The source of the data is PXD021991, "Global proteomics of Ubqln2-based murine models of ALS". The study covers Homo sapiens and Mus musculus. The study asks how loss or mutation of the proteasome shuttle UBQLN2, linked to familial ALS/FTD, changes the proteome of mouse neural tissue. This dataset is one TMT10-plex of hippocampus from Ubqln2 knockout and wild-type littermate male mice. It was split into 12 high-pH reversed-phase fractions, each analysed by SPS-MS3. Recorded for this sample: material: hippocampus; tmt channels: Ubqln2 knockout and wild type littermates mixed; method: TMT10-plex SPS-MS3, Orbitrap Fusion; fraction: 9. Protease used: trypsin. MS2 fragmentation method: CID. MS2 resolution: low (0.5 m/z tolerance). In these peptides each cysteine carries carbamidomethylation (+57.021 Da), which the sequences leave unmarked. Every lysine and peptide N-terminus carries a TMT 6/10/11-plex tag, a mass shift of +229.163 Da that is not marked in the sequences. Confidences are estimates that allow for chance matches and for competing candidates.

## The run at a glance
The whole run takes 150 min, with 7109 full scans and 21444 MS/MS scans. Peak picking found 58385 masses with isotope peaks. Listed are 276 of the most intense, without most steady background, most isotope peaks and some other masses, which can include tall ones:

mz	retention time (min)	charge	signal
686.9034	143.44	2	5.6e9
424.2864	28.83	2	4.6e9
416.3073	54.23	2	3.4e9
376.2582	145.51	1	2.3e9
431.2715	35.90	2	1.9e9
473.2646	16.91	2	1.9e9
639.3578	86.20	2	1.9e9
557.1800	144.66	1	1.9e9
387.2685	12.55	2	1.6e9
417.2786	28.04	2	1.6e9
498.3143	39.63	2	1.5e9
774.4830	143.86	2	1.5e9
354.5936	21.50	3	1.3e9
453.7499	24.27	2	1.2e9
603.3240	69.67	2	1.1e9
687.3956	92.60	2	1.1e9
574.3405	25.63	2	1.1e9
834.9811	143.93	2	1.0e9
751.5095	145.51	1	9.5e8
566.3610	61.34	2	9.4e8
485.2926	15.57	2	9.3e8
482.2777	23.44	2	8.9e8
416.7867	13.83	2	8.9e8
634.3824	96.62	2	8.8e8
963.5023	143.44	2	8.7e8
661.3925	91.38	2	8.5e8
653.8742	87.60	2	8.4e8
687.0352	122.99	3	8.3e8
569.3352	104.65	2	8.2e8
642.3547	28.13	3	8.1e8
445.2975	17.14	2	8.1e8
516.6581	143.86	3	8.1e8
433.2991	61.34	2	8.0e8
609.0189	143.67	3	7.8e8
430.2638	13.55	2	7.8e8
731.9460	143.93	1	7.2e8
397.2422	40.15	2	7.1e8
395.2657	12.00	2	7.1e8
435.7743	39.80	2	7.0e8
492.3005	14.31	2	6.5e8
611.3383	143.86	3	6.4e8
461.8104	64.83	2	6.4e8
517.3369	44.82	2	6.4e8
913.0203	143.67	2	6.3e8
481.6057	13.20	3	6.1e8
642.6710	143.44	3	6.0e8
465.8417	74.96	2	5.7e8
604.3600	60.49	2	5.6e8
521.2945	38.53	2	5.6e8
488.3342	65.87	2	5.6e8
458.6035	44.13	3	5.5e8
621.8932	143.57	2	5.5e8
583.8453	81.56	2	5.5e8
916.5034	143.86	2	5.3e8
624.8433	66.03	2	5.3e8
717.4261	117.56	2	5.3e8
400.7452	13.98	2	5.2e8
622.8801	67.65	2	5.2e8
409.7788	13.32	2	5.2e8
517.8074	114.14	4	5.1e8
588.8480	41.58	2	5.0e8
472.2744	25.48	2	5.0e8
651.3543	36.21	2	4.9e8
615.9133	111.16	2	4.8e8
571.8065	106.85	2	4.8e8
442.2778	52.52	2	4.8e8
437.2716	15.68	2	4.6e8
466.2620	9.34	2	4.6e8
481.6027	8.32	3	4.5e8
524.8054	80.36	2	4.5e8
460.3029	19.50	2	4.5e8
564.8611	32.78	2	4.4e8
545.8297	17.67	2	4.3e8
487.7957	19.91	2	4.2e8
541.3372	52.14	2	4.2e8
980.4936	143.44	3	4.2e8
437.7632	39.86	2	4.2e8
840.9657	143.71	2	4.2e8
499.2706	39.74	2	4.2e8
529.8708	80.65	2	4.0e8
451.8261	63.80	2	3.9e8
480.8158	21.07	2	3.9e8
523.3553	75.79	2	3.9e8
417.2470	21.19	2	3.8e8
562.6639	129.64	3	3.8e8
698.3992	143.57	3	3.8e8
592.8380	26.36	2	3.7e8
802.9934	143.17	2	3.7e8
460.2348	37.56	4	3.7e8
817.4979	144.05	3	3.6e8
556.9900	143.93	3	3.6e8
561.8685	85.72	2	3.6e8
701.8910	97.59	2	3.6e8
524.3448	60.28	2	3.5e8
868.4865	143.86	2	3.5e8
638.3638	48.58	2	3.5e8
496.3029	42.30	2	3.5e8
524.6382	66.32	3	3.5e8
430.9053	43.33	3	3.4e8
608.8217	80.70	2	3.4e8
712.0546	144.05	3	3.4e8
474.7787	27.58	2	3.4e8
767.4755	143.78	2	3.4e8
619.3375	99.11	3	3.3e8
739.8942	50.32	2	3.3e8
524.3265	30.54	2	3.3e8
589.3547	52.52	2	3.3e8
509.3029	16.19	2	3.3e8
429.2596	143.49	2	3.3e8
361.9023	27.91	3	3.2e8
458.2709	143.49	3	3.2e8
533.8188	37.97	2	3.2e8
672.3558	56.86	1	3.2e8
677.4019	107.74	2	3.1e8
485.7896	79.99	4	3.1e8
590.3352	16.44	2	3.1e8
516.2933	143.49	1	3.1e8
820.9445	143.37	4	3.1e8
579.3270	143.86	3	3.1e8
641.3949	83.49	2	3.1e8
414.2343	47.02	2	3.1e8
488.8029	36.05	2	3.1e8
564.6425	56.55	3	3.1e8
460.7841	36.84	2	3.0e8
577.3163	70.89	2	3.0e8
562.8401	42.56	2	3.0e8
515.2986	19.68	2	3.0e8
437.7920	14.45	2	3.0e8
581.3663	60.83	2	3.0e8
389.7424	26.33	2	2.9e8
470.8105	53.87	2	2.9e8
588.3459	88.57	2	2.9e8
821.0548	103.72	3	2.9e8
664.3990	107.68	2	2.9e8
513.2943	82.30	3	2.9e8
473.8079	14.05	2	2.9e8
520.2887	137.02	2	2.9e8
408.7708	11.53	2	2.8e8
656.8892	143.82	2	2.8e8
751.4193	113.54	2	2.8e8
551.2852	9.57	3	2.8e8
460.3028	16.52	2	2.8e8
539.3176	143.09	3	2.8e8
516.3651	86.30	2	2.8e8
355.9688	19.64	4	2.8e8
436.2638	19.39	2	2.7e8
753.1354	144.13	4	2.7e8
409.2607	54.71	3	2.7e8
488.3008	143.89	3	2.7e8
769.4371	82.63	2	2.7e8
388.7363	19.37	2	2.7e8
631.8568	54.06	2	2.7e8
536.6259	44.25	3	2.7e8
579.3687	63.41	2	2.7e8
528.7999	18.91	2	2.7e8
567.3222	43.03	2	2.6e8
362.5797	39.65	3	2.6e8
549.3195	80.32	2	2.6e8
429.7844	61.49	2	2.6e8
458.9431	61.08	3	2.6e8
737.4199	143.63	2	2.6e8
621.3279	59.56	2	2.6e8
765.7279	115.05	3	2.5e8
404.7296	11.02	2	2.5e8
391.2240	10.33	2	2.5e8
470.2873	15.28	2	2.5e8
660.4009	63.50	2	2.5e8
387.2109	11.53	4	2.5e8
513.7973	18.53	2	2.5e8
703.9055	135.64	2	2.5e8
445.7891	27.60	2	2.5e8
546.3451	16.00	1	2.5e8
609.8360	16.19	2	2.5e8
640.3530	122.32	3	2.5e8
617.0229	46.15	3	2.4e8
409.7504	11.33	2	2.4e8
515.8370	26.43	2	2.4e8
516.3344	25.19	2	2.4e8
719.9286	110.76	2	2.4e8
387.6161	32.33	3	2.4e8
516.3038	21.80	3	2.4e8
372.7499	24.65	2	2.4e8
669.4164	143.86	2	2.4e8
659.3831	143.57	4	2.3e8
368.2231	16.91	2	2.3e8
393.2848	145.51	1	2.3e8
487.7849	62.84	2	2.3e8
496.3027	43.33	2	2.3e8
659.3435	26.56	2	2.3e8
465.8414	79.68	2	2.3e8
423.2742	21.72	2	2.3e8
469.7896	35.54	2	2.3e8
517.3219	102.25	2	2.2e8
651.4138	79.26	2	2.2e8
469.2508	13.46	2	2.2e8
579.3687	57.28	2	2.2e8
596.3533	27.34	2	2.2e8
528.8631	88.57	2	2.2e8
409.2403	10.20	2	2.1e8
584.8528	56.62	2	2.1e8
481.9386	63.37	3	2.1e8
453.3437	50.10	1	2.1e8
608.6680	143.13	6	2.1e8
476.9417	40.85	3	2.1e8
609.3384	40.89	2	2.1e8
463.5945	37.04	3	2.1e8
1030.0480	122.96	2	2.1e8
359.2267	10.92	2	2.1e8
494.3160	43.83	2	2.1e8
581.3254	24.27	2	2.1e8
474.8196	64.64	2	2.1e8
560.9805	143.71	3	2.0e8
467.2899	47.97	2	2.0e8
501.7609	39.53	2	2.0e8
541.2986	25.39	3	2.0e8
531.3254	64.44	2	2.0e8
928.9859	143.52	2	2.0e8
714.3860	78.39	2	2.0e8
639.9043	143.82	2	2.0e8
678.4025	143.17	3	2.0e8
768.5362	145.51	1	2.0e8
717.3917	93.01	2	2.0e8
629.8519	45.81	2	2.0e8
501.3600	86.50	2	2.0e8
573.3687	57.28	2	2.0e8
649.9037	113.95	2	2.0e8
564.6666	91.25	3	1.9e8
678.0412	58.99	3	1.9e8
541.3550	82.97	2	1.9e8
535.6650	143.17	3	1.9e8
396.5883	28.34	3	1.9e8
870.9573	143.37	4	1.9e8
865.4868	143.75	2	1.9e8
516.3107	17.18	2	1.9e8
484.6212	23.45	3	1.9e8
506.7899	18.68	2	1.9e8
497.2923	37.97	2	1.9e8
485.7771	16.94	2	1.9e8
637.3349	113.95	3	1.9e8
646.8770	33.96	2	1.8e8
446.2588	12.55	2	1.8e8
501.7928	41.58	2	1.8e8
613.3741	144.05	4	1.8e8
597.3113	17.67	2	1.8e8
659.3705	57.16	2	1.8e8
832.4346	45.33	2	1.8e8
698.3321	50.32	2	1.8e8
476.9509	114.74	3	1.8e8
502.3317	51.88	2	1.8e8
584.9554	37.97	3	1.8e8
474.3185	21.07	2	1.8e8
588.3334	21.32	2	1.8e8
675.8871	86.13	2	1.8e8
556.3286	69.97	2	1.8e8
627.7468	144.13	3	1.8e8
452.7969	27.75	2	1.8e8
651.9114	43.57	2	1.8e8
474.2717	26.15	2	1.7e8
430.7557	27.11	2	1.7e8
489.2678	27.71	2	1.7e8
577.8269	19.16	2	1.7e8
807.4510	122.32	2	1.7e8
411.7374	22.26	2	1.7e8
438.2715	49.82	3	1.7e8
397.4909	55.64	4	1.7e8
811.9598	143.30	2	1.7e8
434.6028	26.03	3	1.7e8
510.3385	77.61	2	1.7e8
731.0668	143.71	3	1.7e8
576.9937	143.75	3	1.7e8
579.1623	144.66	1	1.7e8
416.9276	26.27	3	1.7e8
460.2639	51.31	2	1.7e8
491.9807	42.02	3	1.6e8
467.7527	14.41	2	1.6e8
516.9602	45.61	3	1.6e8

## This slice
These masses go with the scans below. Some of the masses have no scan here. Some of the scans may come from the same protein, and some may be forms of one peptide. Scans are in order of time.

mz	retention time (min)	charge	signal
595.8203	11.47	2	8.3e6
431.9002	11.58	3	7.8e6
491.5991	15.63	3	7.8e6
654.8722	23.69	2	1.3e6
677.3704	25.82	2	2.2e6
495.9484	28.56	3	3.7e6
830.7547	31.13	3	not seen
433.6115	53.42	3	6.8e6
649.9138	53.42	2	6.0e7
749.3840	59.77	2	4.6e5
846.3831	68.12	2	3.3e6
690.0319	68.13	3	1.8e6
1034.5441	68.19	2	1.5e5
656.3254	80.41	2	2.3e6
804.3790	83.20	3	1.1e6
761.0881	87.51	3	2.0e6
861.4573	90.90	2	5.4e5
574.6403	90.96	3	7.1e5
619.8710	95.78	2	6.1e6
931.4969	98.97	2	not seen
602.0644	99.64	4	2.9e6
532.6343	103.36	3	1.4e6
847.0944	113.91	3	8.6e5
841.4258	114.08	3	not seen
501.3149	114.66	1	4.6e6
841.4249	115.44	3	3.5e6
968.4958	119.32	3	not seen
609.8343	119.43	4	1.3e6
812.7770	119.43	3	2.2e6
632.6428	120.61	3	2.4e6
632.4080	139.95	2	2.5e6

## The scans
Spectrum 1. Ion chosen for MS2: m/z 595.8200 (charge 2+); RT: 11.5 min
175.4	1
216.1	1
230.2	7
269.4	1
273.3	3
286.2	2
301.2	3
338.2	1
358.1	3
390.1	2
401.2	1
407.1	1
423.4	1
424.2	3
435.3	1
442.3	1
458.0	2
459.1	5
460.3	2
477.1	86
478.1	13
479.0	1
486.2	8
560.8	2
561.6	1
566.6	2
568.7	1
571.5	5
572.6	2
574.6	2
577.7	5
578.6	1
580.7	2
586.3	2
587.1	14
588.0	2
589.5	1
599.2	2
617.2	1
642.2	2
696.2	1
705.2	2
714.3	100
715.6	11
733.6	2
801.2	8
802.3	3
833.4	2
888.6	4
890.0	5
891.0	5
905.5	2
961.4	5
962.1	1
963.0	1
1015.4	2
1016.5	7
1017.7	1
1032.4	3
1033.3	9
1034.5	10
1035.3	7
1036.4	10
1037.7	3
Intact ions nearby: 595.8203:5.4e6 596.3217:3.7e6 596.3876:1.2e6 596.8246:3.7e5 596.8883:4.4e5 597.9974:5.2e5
Explained peaks: y4 (477.1), y6 +LD (705.2), y7 +Q (833.4), b1 +A (301.2), b2 +G (358.1), b3 +Q (486.2), b5 +LD (714.3), b6 +S (801.2), b7 +S (888.6), b8 +Q (1016.5), y4-H2O (459.1), y4 isotope (478.1), b6 isotope (802.3)
Candidates: {"AGQLDSSQR": "confident, 99%"}
Protein: Neuron navigator 1 (Nav1, Q8CH77)

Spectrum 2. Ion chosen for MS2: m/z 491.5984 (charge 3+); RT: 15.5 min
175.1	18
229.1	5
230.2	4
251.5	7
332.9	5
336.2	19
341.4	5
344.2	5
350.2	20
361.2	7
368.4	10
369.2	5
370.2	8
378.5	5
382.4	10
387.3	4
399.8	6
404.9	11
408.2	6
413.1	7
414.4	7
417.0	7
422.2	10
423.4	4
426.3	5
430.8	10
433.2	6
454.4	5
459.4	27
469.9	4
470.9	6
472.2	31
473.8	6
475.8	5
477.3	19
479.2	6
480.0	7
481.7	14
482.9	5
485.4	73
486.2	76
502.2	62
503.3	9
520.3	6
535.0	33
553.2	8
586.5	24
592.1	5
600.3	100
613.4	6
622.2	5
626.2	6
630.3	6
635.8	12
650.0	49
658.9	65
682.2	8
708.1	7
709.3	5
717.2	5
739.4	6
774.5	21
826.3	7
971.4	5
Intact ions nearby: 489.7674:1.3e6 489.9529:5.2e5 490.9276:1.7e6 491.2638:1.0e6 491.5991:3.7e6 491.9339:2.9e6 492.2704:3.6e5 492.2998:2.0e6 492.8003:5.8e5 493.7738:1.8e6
Explained peaks: y1 +R (175.1), y3 +MV (404.9), y4 +P (502.2), y5 +Q (630.3), y6 +S (717.2), y7 +G (774.5), b6++ (422.2), b7 +Q (971.4), b7++ (486.2), b8++ +P (535.0), b9++ +M (600.3), b10++ +V (650.0), b3-NH3 (553.2), b7-H2O++ (477.3), b4++ or y6-H2O++ (350.2), b5-NH3++ or b5-H2O++ (370.2), y4 isotope (503.3)
Candidates: {"RPSEGSQPMVR": "confident, 99%"}
Protein: Calmodulin-regulated spectrin-associated protein 1 (Camsap1, A2AHC3)

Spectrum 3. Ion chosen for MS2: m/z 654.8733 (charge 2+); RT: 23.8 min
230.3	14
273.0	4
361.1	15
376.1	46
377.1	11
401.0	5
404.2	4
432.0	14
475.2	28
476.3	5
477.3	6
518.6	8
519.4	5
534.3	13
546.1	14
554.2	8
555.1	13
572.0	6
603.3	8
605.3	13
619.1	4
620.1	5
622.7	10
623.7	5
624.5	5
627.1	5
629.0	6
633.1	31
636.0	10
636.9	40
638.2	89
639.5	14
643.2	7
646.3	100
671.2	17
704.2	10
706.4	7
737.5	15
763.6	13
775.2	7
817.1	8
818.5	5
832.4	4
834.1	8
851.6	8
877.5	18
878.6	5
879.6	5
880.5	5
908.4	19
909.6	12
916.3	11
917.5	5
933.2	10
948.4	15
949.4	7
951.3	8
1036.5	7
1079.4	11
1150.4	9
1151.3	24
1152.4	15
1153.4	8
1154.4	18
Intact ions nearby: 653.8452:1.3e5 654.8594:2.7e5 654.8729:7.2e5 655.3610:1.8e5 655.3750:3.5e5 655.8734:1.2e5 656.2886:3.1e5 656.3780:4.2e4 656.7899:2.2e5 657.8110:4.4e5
Explained peaks: y1 +K (376.1), y2 +T (477.3), y3 +G (534.3), y4 +A (605.3), y5 +T (706.4), y7 +NG (877.5), y8 +A (948.4), b1 +M (361.1), b2 +A (432.0), b3 +N (546.1), b4 +G (603.3), b5 +T (704.2), b6 +A (775.2), b7 +G (832.4), b8 +T (933.2), b8-NH3 (916.3), a2 (404.2), y1 isotope (377.1), y7 isotope (878.6), y8 isotope (949.4)
Candidates: {"MANGTAGTK": "confident, 99%"}
Protein: Tyrosine-protein kinase ABL2 (Abl2, Q4JIM5)

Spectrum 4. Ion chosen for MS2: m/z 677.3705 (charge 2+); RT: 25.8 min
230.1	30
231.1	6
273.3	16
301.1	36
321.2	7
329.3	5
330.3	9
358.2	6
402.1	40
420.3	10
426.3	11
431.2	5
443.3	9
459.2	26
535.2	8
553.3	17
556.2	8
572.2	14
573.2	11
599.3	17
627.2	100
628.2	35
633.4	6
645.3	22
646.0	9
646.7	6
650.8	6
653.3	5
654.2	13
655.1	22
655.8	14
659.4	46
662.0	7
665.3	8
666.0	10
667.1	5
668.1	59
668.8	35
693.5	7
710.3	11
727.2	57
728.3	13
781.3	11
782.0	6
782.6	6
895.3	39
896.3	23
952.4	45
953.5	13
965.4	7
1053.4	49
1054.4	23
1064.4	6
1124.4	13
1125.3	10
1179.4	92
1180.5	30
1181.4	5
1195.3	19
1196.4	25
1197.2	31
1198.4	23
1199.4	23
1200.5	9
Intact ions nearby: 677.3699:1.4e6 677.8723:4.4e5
Explained peaks: y5 (573.2), y7 +PG (727.2), y9 +PA (895.3), y10 +G (952.4), y11 +T (1053.4), b1 +A (301.1), b2 +T (402.1), b3 +G (459.2), b4 +P (556.2), b5 +A (627.2), b9 (965.4), b10 +V (1064.4), b11 +D (1179.4), y7-NH3 (710.3), a3 (431.2), a5 (599.3), b7 or y8-NH3 (781.3), prec-H2O++ (668.1), b5 isotope (628.2), y7 isotope (728.3), y9 isotope (896.3), y10 isotope (953.5), y11 isotope (1054.4), b11 isotope (1180.5)
Candidates: {"ATGPAPGPSVDR": "confident, 99%"}
Protein: Microtubule-associated protein 6 (Map6, Q7TSJ2)

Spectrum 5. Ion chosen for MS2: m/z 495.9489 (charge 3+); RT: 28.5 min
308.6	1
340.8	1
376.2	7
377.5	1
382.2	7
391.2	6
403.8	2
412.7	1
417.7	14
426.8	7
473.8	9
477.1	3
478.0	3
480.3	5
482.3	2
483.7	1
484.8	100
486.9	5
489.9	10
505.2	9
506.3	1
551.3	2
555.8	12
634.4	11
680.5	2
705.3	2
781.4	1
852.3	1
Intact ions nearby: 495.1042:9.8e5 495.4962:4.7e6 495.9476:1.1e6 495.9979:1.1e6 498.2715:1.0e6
Explained peaks: y1 +K (376.2), y2 +E (505.2), y3 +E (634.4), b2 +HL (480.3), b4 +AE (680.5), b5 +T (781.4), b5++ (391.2), b6++ +A (426.8), b8++ +EE (555.8), b5-H2O++ (382.2), b6-H2O++ (417.7), b7-H2O++ (482.3), prec-H2O+++ (489.9), y2 isotope (506.3)
Candidates: {"HLAETAEEK": "confident, 99%"}
Protein: Neuron navigator 1 (Nav1, Q8CH77)

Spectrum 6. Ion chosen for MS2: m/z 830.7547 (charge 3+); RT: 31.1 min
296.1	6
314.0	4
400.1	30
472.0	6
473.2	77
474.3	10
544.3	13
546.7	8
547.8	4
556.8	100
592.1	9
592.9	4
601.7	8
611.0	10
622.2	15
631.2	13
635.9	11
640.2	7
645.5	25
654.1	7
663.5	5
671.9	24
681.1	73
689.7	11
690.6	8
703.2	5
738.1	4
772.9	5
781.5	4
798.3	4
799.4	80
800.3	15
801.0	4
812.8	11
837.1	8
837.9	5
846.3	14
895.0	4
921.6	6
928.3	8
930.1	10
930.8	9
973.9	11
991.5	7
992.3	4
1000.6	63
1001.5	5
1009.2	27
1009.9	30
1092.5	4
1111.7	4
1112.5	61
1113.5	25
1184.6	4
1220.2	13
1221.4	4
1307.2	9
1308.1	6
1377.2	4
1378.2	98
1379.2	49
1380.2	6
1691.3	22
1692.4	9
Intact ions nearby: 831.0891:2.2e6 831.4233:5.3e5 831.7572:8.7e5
Explained peaks: y2 +PK (473.2), y3 +A (544.3), y4 +S (631.2), y6 +PA (799.4), y6++ (400.1), y7 +E (928.3), y9 +PS (1112.5), y9++ (556.8), y10++ +A (592.1), y11++ +S (635.9), b5 (703.2), b8 +SSN (991.5), b9 +T (1092.5), b10 +Q (1220.2), b10++ (611.0), b11++ +S (654.1), b12 +A (1378.2), b12++ (689.7), b13++ +P (738.1), b15++ +SE (846.3), b17++ +PA (930.1), b18++ +S (973.9), b19++ +A (1009.9), y14-H2O++ (798.3), b10-H2O++ (601.7), b12-H2O++ (681.1), b14-H2O++ (772.9), b15-H2O++ (837.1), b19-H2O++ (1000.6), y2 isotope (474.3), y6 isotope (800.3), b8 isotope (992.3), y9 isotope (1113.5), b12 isotope (1379.2)
Candidates: {"SSQGNSSNTQSAPSEPASAPK": "confident, 99%"}
Protein: Protein kinase C binding protein 1 (Zmynd8, Q80Y82)

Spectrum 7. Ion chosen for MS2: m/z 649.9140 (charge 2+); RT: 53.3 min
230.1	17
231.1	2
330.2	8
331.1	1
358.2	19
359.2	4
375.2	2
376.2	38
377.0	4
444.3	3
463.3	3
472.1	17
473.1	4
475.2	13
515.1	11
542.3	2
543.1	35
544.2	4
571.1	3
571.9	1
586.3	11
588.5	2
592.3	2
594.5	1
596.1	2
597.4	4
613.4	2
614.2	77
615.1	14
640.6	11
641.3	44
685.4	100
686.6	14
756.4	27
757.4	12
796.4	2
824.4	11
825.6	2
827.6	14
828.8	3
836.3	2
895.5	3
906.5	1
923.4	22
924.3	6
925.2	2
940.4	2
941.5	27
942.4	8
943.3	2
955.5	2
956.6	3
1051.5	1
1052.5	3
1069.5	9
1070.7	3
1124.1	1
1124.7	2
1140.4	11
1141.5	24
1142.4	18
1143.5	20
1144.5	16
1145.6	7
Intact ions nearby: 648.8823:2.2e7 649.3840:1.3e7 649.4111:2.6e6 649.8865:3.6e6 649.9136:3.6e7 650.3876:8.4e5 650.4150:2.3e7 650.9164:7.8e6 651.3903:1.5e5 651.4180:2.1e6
Explained peaks: y1 +K (376.2), y2 +V (475.2), y4 +PL (685.4), y5 +A (756.4), y6 +A (827.6), y7 +N (941.5), b2 +QN (472.1), b3 +A (543.1), b4 +A (614.2), b6 +PL (824.4), b7 +V (923.4), a1 (330.2), a3 (515.1), a4 (586.3), a7 (895.5), b1 or y1-H2O (358.2), prec-H2O++ (640.6), y1 isotope (377.0), b2 isotope (473.1), b3 isotope (544.2), b4 isotope (615.1), y4 isotope (686.6), y5 isotope (757.4), y6 isotope (828.8), b7 isotope (924.3), y7 isotope (942.4)
Candidates: {"QNAAPLVK": "confident, 99%"}
Protein: Adenylate kinase isoenzyme 5 (Ak5, Q920P5)

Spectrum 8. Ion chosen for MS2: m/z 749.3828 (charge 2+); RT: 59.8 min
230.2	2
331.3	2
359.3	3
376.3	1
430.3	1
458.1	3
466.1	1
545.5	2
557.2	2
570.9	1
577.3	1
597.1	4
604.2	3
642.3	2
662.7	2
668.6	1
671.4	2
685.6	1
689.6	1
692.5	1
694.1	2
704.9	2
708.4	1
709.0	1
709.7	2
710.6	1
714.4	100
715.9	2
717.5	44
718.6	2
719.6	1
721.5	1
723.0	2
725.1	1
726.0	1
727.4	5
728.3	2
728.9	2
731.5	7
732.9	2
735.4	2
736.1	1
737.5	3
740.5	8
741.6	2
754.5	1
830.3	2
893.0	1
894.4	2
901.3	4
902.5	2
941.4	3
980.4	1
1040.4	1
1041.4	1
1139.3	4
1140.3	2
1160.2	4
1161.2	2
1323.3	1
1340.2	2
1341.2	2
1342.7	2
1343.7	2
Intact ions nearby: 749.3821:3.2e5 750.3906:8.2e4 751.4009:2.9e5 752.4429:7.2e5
Explained peaks: y5 (597.1), y8 +NTE (941.4), y10 +VV (1139.3), b1 +E (359.3), b2 +V (458.1), b3 +V (557.2), b6 +NTE (901.3), prec-H2O++ (740.5), b6 isotope (902.5), y10 isotope (1140.3)
Candidates: {"EVVNTEMGAYR": "fairly confident, 90%"}
Protein: Calmodulin-binding transcription activator 1 (Camta1, A2A891)

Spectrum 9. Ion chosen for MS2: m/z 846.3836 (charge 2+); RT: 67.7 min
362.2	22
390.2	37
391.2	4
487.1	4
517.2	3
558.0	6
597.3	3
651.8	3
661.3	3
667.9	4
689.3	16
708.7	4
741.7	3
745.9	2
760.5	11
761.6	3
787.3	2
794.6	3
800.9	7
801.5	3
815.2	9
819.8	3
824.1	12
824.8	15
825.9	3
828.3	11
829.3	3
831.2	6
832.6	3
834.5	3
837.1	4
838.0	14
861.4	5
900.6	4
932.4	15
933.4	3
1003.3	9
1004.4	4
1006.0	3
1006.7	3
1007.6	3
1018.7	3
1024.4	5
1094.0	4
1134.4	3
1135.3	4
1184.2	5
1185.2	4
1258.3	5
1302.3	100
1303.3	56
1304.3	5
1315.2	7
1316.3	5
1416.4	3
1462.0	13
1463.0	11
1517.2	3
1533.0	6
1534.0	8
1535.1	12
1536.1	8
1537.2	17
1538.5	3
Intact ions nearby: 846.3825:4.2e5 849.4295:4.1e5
Explained peaks: y6 (831.2), y7 +T (932.4), y8 +A (1003.3), y9 +M (1134.4), y11 +PA (1302.3), y11++ (651.8), b1 +C (390.2), b2 +P (487.1), b3 +A (558.0), b4 +M (689.3), b5 +A (760.5), b6 +T (861.4), b7 +Y (1024.4), b8 +C (1184.2), b10 +MT (1416.4), a1 (362.2), a4 (661.3), b1 isotope (391.2), b5 isotope (761.6), y7 isotope (933.4), y8 isotope (1004.4), b8 isotope (1185.2), y11 isotope (1303.3)
Candidates: {"CPAMATYCMTTR": "confident, 99%"}
Protein: Ly-6/neurotoxin-like protein 1 (Lynx1, P0DP60)

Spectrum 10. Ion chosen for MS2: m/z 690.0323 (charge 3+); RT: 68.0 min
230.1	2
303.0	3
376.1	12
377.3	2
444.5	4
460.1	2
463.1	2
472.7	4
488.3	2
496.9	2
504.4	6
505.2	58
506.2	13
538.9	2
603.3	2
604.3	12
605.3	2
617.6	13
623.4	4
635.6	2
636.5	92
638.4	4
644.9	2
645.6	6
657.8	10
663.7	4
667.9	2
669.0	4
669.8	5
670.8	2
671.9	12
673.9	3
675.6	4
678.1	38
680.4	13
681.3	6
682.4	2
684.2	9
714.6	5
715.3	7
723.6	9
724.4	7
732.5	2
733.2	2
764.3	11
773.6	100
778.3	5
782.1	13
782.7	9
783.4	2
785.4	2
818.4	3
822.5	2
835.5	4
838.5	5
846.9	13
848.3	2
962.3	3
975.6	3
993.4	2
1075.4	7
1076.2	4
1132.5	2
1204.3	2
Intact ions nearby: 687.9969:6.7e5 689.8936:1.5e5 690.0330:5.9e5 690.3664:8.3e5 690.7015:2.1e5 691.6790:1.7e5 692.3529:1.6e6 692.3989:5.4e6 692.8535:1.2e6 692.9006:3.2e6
Explained peaks: y1 +K (376.1), y2 +E (505.2), y3 +V (604.3), y5 +SS (778.3), y6 +G (835.5), y8 +GT (993.4), b8 (962.3), b9 +I (1075.4), b10 +G (1132.5), b15++ (782.1), b16++ +E (846.9), b8-H2O++ (472.7), b12-H2O++ (636.5), b13-H2O++ (680.4), b15-H2O++ (773.6), b11++ or y11-NH3++ (617.6), prec-H2O+++ (684.2), y2 isotope (506.2), y3 isotope (605.3), b9 isotope (1076.2)
Candidates: {"DVN[Deamidated]GTTSGIGTGSSVEK": "fairly confident, 90%"}
Protein: Sodium channel protein type 1 subunit alpha (Scn1a, A2APX8)

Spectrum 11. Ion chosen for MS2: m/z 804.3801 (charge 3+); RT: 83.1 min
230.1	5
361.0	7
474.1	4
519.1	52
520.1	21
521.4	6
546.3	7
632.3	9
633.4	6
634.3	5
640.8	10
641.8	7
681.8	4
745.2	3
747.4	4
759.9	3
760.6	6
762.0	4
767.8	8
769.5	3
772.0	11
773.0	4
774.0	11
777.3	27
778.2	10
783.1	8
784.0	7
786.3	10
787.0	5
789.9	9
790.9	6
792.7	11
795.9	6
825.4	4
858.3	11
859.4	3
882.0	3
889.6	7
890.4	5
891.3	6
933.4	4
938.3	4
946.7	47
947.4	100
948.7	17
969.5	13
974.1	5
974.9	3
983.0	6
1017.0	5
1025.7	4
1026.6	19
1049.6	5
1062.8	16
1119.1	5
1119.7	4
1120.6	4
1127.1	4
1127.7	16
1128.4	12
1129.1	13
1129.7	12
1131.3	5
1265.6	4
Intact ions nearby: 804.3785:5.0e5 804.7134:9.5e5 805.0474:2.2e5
Explained peaks: y4 (519.1), y10++ (640.8), y13++ +GSE (777.3), y15++ +PE (890.4), y17++ +AS (969.5), b1 +M (361.0), b2 +I (474.1), b4 +AS (632.3), b6 +PE (858.3), b9 +GSE (1131.3), b14++ (889.6), b15++ +D (947.4), b17++ +AC (1062.8), b18++ +L (1119.1), y6-H2O (745.2), y4 isotope (520.1), b6 isotope (859.4)
Candidates: {"MIASPEGSETMREEDACLR": "confident, 99%"}
Protein: Erythrocyte membrane protein band 4.1 like 1 (Epb41l1, E9PV14)

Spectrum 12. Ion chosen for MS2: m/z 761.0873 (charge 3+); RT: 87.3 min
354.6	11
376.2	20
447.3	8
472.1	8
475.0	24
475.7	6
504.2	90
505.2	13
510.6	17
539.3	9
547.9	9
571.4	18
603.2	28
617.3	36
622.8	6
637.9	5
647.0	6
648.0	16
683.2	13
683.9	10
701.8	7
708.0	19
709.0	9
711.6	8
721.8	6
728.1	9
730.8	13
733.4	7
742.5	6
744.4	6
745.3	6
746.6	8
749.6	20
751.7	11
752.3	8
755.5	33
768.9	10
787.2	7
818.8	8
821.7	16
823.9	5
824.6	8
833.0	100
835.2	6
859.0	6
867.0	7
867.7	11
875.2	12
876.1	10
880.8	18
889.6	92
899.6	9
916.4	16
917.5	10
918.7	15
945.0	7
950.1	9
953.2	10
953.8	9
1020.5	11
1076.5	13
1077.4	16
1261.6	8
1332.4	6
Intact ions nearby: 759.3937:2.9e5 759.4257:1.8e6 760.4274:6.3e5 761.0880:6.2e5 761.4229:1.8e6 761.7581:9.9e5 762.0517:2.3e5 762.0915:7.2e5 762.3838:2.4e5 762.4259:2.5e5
Explained peaks: y1 +K (376.2), y2 +A (447.3), y3 +G (504.2), y4 +I (617.3), y7 +GNQ (916.4), y8 +C (1076.5), y10 +GQ (1261.6), y12++ +QA (730.8), y13++ +I (787.2), b2 +EI (472.1), b3 +V (571.4), b4++ +H (354.6), b7 +IQA (1020.5), b7++ (510.6), b8 +G (1077.4), b10++ +QC (683.2), b11++ +G (711.6), b12++ +N (768.9), b13++ +Q (833.0), b14++ +I (889.6), y12-H2O++ (721.8), b13-H2O++ (823.9), b8++ or y8++ (539.3), b9++ or y9++ (603.2), y3 isotope (505.2), y7 isotope (917.5)
Candidates: {"EIVHIQAGQCGNQIGAK": "tentative, 50%", "EIVHLQAGQCGNQIGAK": "tentative, 50%"}
These differ only by I and L, which have the same mass.
Protein: Tubulin beta-4B chain (Tubb4b, P68372) (or a close relative)

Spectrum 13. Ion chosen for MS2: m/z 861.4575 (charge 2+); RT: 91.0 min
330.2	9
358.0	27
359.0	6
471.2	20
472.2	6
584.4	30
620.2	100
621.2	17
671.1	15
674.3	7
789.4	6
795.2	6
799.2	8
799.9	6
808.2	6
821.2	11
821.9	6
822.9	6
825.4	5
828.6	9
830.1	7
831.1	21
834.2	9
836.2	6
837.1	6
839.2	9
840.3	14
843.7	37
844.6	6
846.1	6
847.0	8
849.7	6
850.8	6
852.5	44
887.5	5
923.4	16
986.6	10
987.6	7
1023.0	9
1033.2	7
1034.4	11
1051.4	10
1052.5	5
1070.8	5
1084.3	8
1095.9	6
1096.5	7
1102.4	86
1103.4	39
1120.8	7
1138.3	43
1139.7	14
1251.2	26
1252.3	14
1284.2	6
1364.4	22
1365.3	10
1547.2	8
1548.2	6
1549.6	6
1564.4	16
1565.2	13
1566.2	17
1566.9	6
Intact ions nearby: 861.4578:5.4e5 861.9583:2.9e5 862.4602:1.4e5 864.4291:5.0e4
Explained peaks: y5 (620.2), y7 +TD (836.2), y8 +S (923.4), y9 +Q (1051.4), y10 +S (1138.3), y11 +L (1251.2), y12 +I (1364.4), b1 +Q (358.0), b2 +I (471.2), b3 +L (584.4), b4 +S (671.1), b5 +Q (799.2), b8 +STD (1102.4), y9-H2O (1033.2), y9-NH3 (1034.4), b8-H2O (1084.3), a1 (330.2), prec-H2O++ (852.5), b1 isotope (359.0), b2 isotope (472.2), y5 isotope (621.2), y9 isotope (1052.5), b8 isotope (1103.4), y11 isotope (1252.3), y12 isotope (1365.3)
Candidates: {"QILSQSTDSLNMR": "confident, 99%"}
Protein: Rho guanine nucleotide exchange factor 2 (Arhgef2, Q60875)

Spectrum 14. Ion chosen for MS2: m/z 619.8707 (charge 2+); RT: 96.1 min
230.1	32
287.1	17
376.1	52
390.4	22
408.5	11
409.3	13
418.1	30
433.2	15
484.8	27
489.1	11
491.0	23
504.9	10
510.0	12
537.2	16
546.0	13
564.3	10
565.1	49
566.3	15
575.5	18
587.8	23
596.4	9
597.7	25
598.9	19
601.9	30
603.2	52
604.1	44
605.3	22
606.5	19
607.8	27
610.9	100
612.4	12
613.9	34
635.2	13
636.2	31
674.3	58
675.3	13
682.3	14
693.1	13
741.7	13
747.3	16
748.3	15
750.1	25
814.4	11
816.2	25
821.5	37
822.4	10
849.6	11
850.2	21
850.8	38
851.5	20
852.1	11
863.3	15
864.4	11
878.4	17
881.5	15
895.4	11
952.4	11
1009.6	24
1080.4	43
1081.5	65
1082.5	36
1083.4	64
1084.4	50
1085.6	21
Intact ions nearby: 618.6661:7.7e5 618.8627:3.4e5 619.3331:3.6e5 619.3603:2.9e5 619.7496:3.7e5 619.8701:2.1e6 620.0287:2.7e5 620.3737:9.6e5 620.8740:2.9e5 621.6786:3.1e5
Explained peaks: y1 +K (376.1), y2 +L (489.1), y4 +GG (603.2), y5 +A (674.3), y6 +F (821.5), y7 +M (952.4), b1 +G (287.1), b2 +M (418.1), b3 +F (565.1), b4 +A (636.2), b5 +G (693.1), b6 +G (750.1), b7 +L (863.3), a3 (537.2), prec-H2O++ (610.9), b3 isotope (566.3), y5 isotope (675.3), y6 isotope (822.4), b7 isotope (864.4)
Candidates: {"GMFAGGLK": "confident, 99%"}
Protein: Kelch-like protein 22 (Klhl22, Q99JN2)

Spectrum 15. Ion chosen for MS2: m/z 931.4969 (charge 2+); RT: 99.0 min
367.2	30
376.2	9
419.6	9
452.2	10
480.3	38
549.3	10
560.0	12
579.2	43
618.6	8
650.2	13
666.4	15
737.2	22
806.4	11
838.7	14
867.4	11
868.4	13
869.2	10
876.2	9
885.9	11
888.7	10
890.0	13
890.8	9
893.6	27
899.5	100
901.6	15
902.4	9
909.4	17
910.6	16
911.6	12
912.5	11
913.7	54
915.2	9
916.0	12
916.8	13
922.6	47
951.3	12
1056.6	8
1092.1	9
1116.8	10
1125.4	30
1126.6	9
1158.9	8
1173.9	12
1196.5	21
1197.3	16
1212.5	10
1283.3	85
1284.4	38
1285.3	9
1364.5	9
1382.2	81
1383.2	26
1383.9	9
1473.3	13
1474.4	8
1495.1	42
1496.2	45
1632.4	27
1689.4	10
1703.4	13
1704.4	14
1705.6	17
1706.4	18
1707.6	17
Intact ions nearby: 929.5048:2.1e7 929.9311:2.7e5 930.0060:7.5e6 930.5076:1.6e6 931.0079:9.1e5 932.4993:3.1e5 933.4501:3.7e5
Explained peaks: y4 (549.3), y5 +T (650.2), y7 +GV (806.4), y8 +S (893.6), y10 +TM (1125.4), y11 +A (1196.5), y12 +S (1283.3), y13 +V (1382.2), b1 +H (367.2), b2 +L (480.3), b3 +V (579.2), b4 +S (666.4), b5 +A (737.2), b8 +TMS (1056.6), b10 +GV (1212.5), y8-NH3 (876.2), a2 (452.2), prec-H2O++ (922.6), y11 isotope (1197.3), y12 isotope (1284.4), y13 isotope (1383.2)
Candidates: {"HLVSATMSGVTTCLR": "confident, 99%"}
Protein: Tubulin beta-4B chain (Tubb4b, P68372) (or a close relative)

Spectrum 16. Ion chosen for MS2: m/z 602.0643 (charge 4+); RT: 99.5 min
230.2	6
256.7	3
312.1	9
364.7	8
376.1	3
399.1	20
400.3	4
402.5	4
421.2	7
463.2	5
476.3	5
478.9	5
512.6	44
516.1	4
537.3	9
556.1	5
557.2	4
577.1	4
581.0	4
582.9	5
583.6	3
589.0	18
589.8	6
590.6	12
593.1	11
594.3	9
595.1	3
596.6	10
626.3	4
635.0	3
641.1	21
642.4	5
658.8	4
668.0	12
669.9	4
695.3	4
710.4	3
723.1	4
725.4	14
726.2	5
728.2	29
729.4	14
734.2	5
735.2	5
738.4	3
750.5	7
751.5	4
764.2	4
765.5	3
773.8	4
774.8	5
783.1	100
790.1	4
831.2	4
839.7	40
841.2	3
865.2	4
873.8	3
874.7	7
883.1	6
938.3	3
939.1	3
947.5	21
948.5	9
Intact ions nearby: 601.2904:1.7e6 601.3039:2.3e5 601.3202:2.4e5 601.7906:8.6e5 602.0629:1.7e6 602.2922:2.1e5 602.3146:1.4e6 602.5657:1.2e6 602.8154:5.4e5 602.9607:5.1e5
Explained peaks: y2 +HR (312.1), y3 +S (399.1), y4 +L (512.6), y5 +E (641.1), y6 +S (728.2), y6++ (364.7), y7 +L (841.2), b2 +VF (476.3), b4 +EE (734.2), b7++ +NKE (668.0), b8++ +D (725.4), b9++ +D (783.1), b10++ +L (839.7), b12++ +SE (947.5), y3 isotope (400.3)
Candidates: {"VFEENKEDDLSELSHR": "confident, 99%"}
Protein: Protein diaphanous homolog 2 (Diaph2, O70566)

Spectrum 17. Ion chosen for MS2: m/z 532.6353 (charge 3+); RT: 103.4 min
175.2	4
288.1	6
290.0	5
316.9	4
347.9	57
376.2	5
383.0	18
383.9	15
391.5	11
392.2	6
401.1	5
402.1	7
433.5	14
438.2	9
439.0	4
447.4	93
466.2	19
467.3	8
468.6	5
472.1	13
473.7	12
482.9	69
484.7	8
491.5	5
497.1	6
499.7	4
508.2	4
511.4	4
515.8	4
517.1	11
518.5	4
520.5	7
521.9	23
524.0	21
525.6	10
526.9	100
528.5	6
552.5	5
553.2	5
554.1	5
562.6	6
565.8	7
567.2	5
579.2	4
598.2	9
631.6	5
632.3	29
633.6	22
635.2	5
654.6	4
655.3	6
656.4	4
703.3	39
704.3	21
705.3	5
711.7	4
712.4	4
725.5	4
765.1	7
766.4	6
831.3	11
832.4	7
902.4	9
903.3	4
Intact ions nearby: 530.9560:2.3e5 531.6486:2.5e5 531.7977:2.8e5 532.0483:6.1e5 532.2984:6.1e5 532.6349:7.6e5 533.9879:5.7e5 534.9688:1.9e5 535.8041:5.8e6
Explained peaks: y1 +R (175.2), y2 +L (288.1), y3 +L (401.1), y4 +A (472.1), y5 +C (632.3), y6 +A (703.3), y7 +Q (831.3), y8 +A (902.4), y10++ +LD (565.8), b2 +VH (466.2), b4++ +LD (347.9), b6++ +AQ (447.4), b7++ +A (482.9), b9++ +CA (598.2), b7-H2O++ (473.7), a2 or b6-H2O++ (438.2), prec-H2O+++ (526.9), b2 isotope (467.3), y6 isotope (704.3), y7 isotope (832.4), y8 isotope (903.3)
Candidates: {"VHLDAQACALLR": "confident, 99%"}
Protein: Erythrocyte membrane protein band 4.1 like 1 (Epb41l1, E9PV14)

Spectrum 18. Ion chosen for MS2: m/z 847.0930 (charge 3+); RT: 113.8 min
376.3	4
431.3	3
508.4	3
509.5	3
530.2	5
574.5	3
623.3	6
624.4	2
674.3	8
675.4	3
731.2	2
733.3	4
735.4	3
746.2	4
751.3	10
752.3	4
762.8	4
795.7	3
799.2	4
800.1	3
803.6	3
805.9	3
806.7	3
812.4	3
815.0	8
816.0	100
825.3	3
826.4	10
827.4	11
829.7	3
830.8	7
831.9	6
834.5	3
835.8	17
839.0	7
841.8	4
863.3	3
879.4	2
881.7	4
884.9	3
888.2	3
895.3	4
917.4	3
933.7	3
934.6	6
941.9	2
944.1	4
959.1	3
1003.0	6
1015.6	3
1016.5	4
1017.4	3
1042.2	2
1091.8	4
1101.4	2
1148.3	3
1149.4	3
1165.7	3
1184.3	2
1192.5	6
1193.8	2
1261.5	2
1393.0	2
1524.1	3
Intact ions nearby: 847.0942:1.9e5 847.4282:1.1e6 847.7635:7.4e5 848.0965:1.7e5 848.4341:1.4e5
Explained peaks: y3 +SCK (623.3), y4 +Q (751.3), y5 +Q (879.4), y6 +H (1016.5), y8 +NM (1261.5), y14++ (933.7), b4 (674.3), b15++ (959.1), y4-H2O (733.3), b6-H2O (826.4), b6-NH3 (827.4), y3 isotope (624.4), b4 isotope (675.4), y4 isotope (752.3), y6 isotope (1017.4)
Candidates: {"EVTDGIVSTFNMHQQSCK": "confident, 99%"}
Protein: Neuron navigator 1 (Nav1, Q8CH77)

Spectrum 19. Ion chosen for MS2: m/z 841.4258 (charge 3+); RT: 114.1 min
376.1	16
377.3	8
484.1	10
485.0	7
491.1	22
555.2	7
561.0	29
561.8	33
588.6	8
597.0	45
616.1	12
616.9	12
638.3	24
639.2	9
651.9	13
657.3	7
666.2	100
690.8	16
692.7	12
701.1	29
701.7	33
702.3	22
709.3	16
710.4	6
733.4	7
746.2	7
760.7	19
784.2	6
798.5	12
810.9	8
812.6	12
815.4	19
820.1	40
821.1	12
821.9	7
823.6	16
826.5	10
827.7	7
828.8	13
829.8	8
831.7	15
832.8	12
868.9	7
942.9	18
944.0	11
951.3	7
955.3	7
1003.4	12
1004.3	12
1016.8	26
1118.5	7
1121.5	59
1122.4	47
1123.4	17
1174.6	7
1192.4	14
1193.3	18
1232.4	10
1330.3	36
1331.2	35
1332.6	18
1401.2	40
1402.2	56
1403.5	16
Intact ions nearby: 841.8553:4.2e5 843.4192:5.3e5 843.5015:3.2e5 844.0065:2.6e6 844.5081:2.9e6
Explained peaks: y1 +K (376.1), y2 +D (491.1), y3 +F (638.3), y4 +A (709.3), y8 (1121.5), y9 +A (1192.4), y9++ (597.0), y13++ (760.7), y20++ (1118.5), b8 (1003.4), b11++ +NGG (616.1), b12 +V (1330.3), b12++ (666.2), b13++ +A (701.7), b18++ (942.9), b19++ +F (1016.8), b15-H2O++ (784.2), y3 isotope (639.2), y4 isotope (710.4), y8 isotope (1122.4), b12 isotope (1331.2)
Candidates: {"GCGEVN[Deamidated]GVNGGVAPSVEAFDK": "tentative, 55%", "GCGEVNGVN[Deamidated]GGVAPSVEAFDK": "doubtful, 10%"}
The peaks do not settle the modification site.
Protein: Adenylyl cyclase-associated protein 2 (Cap2, Q9CYT6), if the peptide is right

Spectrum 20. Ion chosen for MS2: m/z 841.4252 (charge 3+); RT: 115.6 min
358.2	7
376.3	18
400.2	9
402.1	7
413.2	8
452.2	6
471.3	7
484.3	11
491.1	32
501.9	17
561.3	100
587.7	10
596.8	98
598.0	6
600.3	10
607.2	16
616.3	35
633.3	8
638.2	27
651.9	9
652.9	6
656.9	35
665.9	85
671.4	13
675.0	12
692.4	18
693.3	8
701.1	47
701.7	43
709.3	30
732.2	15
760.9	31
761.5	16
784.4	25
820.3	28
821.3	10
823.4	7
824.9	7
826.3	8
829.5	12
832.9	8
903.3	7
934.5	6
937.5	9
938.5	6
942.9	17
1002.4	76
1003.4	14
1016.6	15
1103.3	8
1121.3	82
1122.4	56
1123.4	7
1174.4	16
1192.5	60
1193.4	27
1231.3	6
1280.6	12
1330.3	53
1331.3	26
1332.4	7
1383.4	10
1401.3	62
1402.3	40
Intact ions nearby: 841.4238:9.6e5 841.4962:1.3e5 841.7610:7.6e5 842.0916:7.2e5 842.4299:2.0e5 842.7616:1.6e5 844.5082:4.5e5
Explained peaks: y1 +K (376.3), y2 +D (491.1), y3 +F (638.2), y4 +A (709.3), y6 +VE (937.5), y8 +PS (1121.3), y8++ (561.3), y9 +A (1192.5), y9++ (596.8), y11++ +GV (675.0), y13++ +N[Deamidated]G (760.9), b5 (732.2), b7 +NG (903.3), b7++ (452.2), b8 +V (1002.4), b10 +N[Deamidated]G (1174.4), b10++ (587.7), b11 +G (1231.3), b11++ (616.3), b12++ +V (665.9), b13++ +A (701.1), b18++ (942.9), b19++ +F (1016.6), y1-H2O (358.2), y5-H2O (820.3), b11-H2O++ (607.2), b12-H2O++ (656.9), b13-H2O++ (692.4), b15-H2O++ (784.4), y6 isotope (938.5), b8 isotope (1003.4), y8 isotope (1122.4), y9 isotope (1193.4)
Candidates: {"GCGEVNGVN[Deamidated]GGVAPSVEAFDK": "fairly confident, 90%", "GCGEVN[Deamidated]GVNGGVAPSVEAFDK": "doubtful, 5%"}
The peaks do not settle the modification site.
Protein: Adenylyl cyclase-associated protein 2 (Cap2, Q9CYT6)

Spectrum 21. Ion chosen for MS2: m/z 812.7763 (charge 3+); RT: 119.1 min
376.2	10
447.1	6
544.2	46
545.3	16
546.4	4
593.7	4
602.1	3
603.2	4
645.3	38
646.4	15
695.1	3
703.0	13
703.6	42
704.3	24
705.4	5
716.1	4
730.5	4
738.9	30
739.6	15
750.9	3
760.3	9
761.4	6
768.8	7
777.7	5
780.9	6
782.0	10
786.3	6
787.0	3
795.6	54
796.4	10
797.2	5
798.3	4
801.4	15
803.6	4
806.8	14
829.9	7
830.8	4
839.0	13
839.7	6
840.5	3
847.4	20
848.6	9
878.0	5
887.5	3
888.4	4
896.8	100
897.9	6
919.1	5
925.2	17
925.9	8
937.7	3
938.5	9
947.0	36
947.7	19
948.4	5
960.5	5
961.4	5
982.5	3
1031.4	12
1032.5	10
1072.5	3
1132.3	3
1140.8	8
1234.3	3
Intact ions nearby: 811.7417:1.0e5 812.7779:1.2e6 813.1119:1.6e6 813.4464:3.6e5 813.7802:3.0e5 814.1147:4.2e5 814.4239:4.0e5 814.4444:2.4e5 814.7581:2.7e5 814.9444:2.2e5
Explained peaks: y1 +K (376.2), y2 +A (447.1), y3 +P (544.2), y4 +T (645.3), y5 +D (760.3), y6 +S (847.4), y7 +L (960.5), b11++ (703.6), b12++ +A (738.9), b13++ +L (795.6), b14++ +S (839.0), b15++ +D (896.8), b16++ +T (947.0), b8-H2O (1072.5), b16-NH3++ or b16-H2O++ (938.5), y8 or b18++ (1031.4), prec-H2O+++ (806.8), y3 isotope (545.3), y4 isotope (646.4)
Candidates: {"TRPGSFQSLSDALSDTPAK": "confident, 99%"}
Protein: Spermatogenesis-defective protein 39 homolog (Vipas39, Q8BGQ1)

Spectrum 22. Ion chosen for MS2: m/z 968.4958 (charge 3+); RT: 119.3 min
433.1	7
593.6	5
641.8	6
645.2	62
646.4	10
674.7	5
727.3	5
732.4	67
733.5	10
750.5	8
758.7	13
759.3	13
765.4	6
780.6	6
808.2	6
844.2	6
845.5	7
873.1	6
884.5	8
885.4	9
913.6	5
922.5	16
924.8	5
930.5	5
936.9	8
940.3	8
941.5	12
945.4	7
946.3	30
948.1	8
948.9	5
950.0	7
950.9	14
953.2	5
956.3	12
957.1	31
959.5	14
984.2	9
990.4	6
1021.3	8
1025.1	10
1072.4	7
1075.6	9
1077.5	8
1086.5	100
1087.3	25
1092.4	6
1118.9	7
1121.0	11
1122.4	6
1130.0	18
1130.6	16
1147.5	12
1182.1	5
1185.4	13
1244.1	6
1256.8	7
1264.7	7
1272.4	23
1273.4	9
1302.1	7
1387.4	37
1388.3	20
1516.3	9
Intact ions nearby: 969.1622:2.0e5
Explained peaks: y2 +GK (433.1), y4 +PD (645.2), y5 +S (732.4), y6 +L (845.5), y7 +N (959.5), y9 +ST (1147.5), y11++ +SN (674.7), y13++ +PA (759.3), b7 (844.2), b8 +I (957.1), b9 +D (1072.4), b10 +L (1185.4), b11 +S (1272.4), b12 +D (1387.4), b17++ (922.5), b20++ +TNL (1086.5), b21++ +S (1130.0), b24++ +PDG (1264.7), b6-H2O (727.3), b8-NH3 (940.3), b20-H2O++ (1077.5), b21-H2O++ (1121.0), y4 isotope (646.4), y5 isotope (733.5), b11 isotope (1273.4), b12 isotope (1388.3)
Candidates: {"GSAGNEVIDLSDPASNSTNLSPDGK": "confident, 99%"}
Protein: NEDD4-binding protein 1 (N4bp1, Q6A037)

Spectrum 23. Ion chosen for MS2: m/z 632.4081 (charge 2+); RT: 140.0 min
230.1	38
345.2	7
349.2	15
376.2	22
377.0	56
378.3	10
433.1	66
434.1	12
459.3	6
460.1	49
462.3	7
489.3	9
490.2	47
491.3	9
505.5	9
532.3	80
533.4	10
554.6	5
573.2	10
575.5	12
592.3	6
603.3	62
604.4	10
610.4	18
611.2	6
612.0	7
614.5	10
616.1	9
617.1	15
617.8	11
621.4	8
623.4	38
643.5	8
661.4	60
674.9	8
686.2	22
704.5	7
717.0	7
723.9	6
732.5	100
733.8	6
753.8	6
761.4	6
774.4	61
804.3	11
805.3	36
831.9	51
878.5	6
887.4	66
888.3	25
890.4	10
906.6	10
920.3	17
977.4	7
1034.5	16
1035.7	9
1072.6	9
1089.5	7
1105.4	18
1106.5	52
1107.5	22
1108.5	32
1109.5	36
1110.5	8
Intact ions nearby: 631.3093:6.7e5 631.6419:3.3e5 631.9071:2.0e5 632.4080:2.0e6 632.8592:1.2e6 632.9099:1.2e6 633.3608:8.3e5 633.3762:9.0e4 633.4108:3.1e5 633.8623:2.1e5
Explained peaks: y1 +K (376.2), y2 +G (433.1), y3 +V (532.3), y4 +E (661.4), y5 +L (774.4), y6 +L (887.4), b1 +F (377.0), b2 +L (490.2), b3 +L (603.3), b4 +E (732.5), a1 (349.2), a2 (462.3), a3 (575.5), prec-H2O++ (623.4), y2 isotope (434.1), b2 isotope (491.3), y3 isotope (533.4), b3 isotope (604.4)
Candidates: {"FLLEVGK": "confident, 99%"}
Protein: Synaptic vesicle glycoprotein 2C (Sv2c, Q69ZS6)

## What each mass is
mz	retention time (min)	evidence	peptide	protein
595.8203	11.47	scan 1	AGQLDSSQR	Nav1
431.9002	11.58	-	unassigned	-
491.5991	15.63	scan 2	RPSEGSQPMVR	Camsap1
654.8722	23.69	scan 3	MANGTAGTK	Abl2
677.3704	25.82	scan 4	ATGPAPGPSVDR	Map6
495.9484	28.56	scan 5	HLAETAEEK	Nav1
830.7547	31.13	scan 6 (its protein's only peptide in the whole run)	SSQGNSSNTQSAPSEPASAPK	Zmynd8 (rests on one peptide)
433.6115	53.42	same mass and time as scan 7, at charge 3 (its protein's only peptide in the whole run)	QNAAPLVK	Ak5 (rests on one peptide)
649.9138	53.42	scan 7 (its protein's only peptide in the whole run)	QNAAPLVK	Ak5 (rests on one peptide)
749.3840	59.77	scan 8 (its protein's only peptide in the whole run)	EVVNTEMGAYR	Camta1 (rests on one peptide)
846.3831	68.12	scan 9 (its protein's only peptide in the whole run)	CPAMATYCMTTR	Lynx1 (rests on one peptide)
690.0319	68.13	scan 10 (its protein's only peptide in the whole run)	DVN[Deamidated]GTTSGIGTGSSVEK	Scn1a (rests on one peptide)
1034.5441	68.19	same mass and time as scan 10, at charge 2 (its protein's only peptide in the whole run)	DVN[Deamidated]GTTSGIGTGSSVEK	Scn1a (rests on one peptide)
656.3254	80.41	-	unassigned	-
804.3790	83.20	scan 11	MIASPEGSETMREEDACLR	Epb41l1
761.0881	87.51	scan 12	EIVHIQAGQCGNQIGAK (I or L uncertain)	Tubb4b (or a close relative)
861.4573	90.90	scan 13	QILSQSTDSLNMR	Arhgef2
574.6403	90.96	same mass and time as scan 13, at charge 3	QILSQSTDSLNMR	Arhgef2
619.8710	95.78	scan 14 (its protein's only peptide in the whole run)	GMFAGGLK	Klhl22 (rests on one peptide)
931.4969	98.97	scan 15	HLVSATMSGVTTCLR	Tubb4b (or a close relative)
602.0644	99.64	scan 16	VFEENKEDDLSELSHR	Diaph2
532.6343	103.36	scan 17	VHLDAQACALLR	Epb41l1
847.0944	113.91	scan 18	EVTDGIVSTFNMHQQSCK	Nav1
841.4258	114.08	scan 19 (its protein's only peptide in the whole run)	GCGEVN[Deamidated]GVNGGVAPSVEAFDK (uncertain)	Cap2, if the peptide is right (rests on one peptide)
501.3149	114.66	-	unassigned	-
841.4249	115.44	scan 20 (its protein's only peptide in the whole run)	GCGEVNGVN[Deamidated]GGVAPSVEAFDK (site uncertain)	Cap2 (rests on one peptide)
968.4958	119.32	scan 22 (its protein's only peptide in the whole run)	GSAGNEVIDLSDPASNSTNLSPDGK	N4bp1 (rests on one peptide)
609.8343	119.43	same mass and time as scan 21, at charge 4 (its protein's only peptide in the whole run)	TRPGSFQSLSDALSDTPAK	Vipas39 (rests on one peptide)
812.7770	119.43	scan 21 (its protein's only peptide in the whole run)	TRPGSFQSLSDALSDTPAK	Vipas39 (rests on one peptide)
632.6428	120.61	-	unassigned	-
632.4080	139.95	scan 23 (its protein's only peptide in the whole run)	FLLEVGK	Sv2c (rests on one peptide)

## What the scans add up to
- Scans 1, 5 and 18: 3 peptides of Neuron navigator 1 (Nav1, Q8CH77). These scans cover residues 928-936, 1125-1133 and 1580-1597 of its 1875 residues.
- Scans 11 and 17: 2 peptides of Erythrocyte membrane protein band 4.1 like 1 (Epb41l1, E9PV14). These scans cover residues 632-650 and 920-931 of its 1556 residues.
- Scans 12 and 15: 2 peptides of Tubulin beta-4B chain (Tubb4b, P68372). These scans cover residues 3-19 and 227-241 of its 445 residues. Each could also come from a close relative.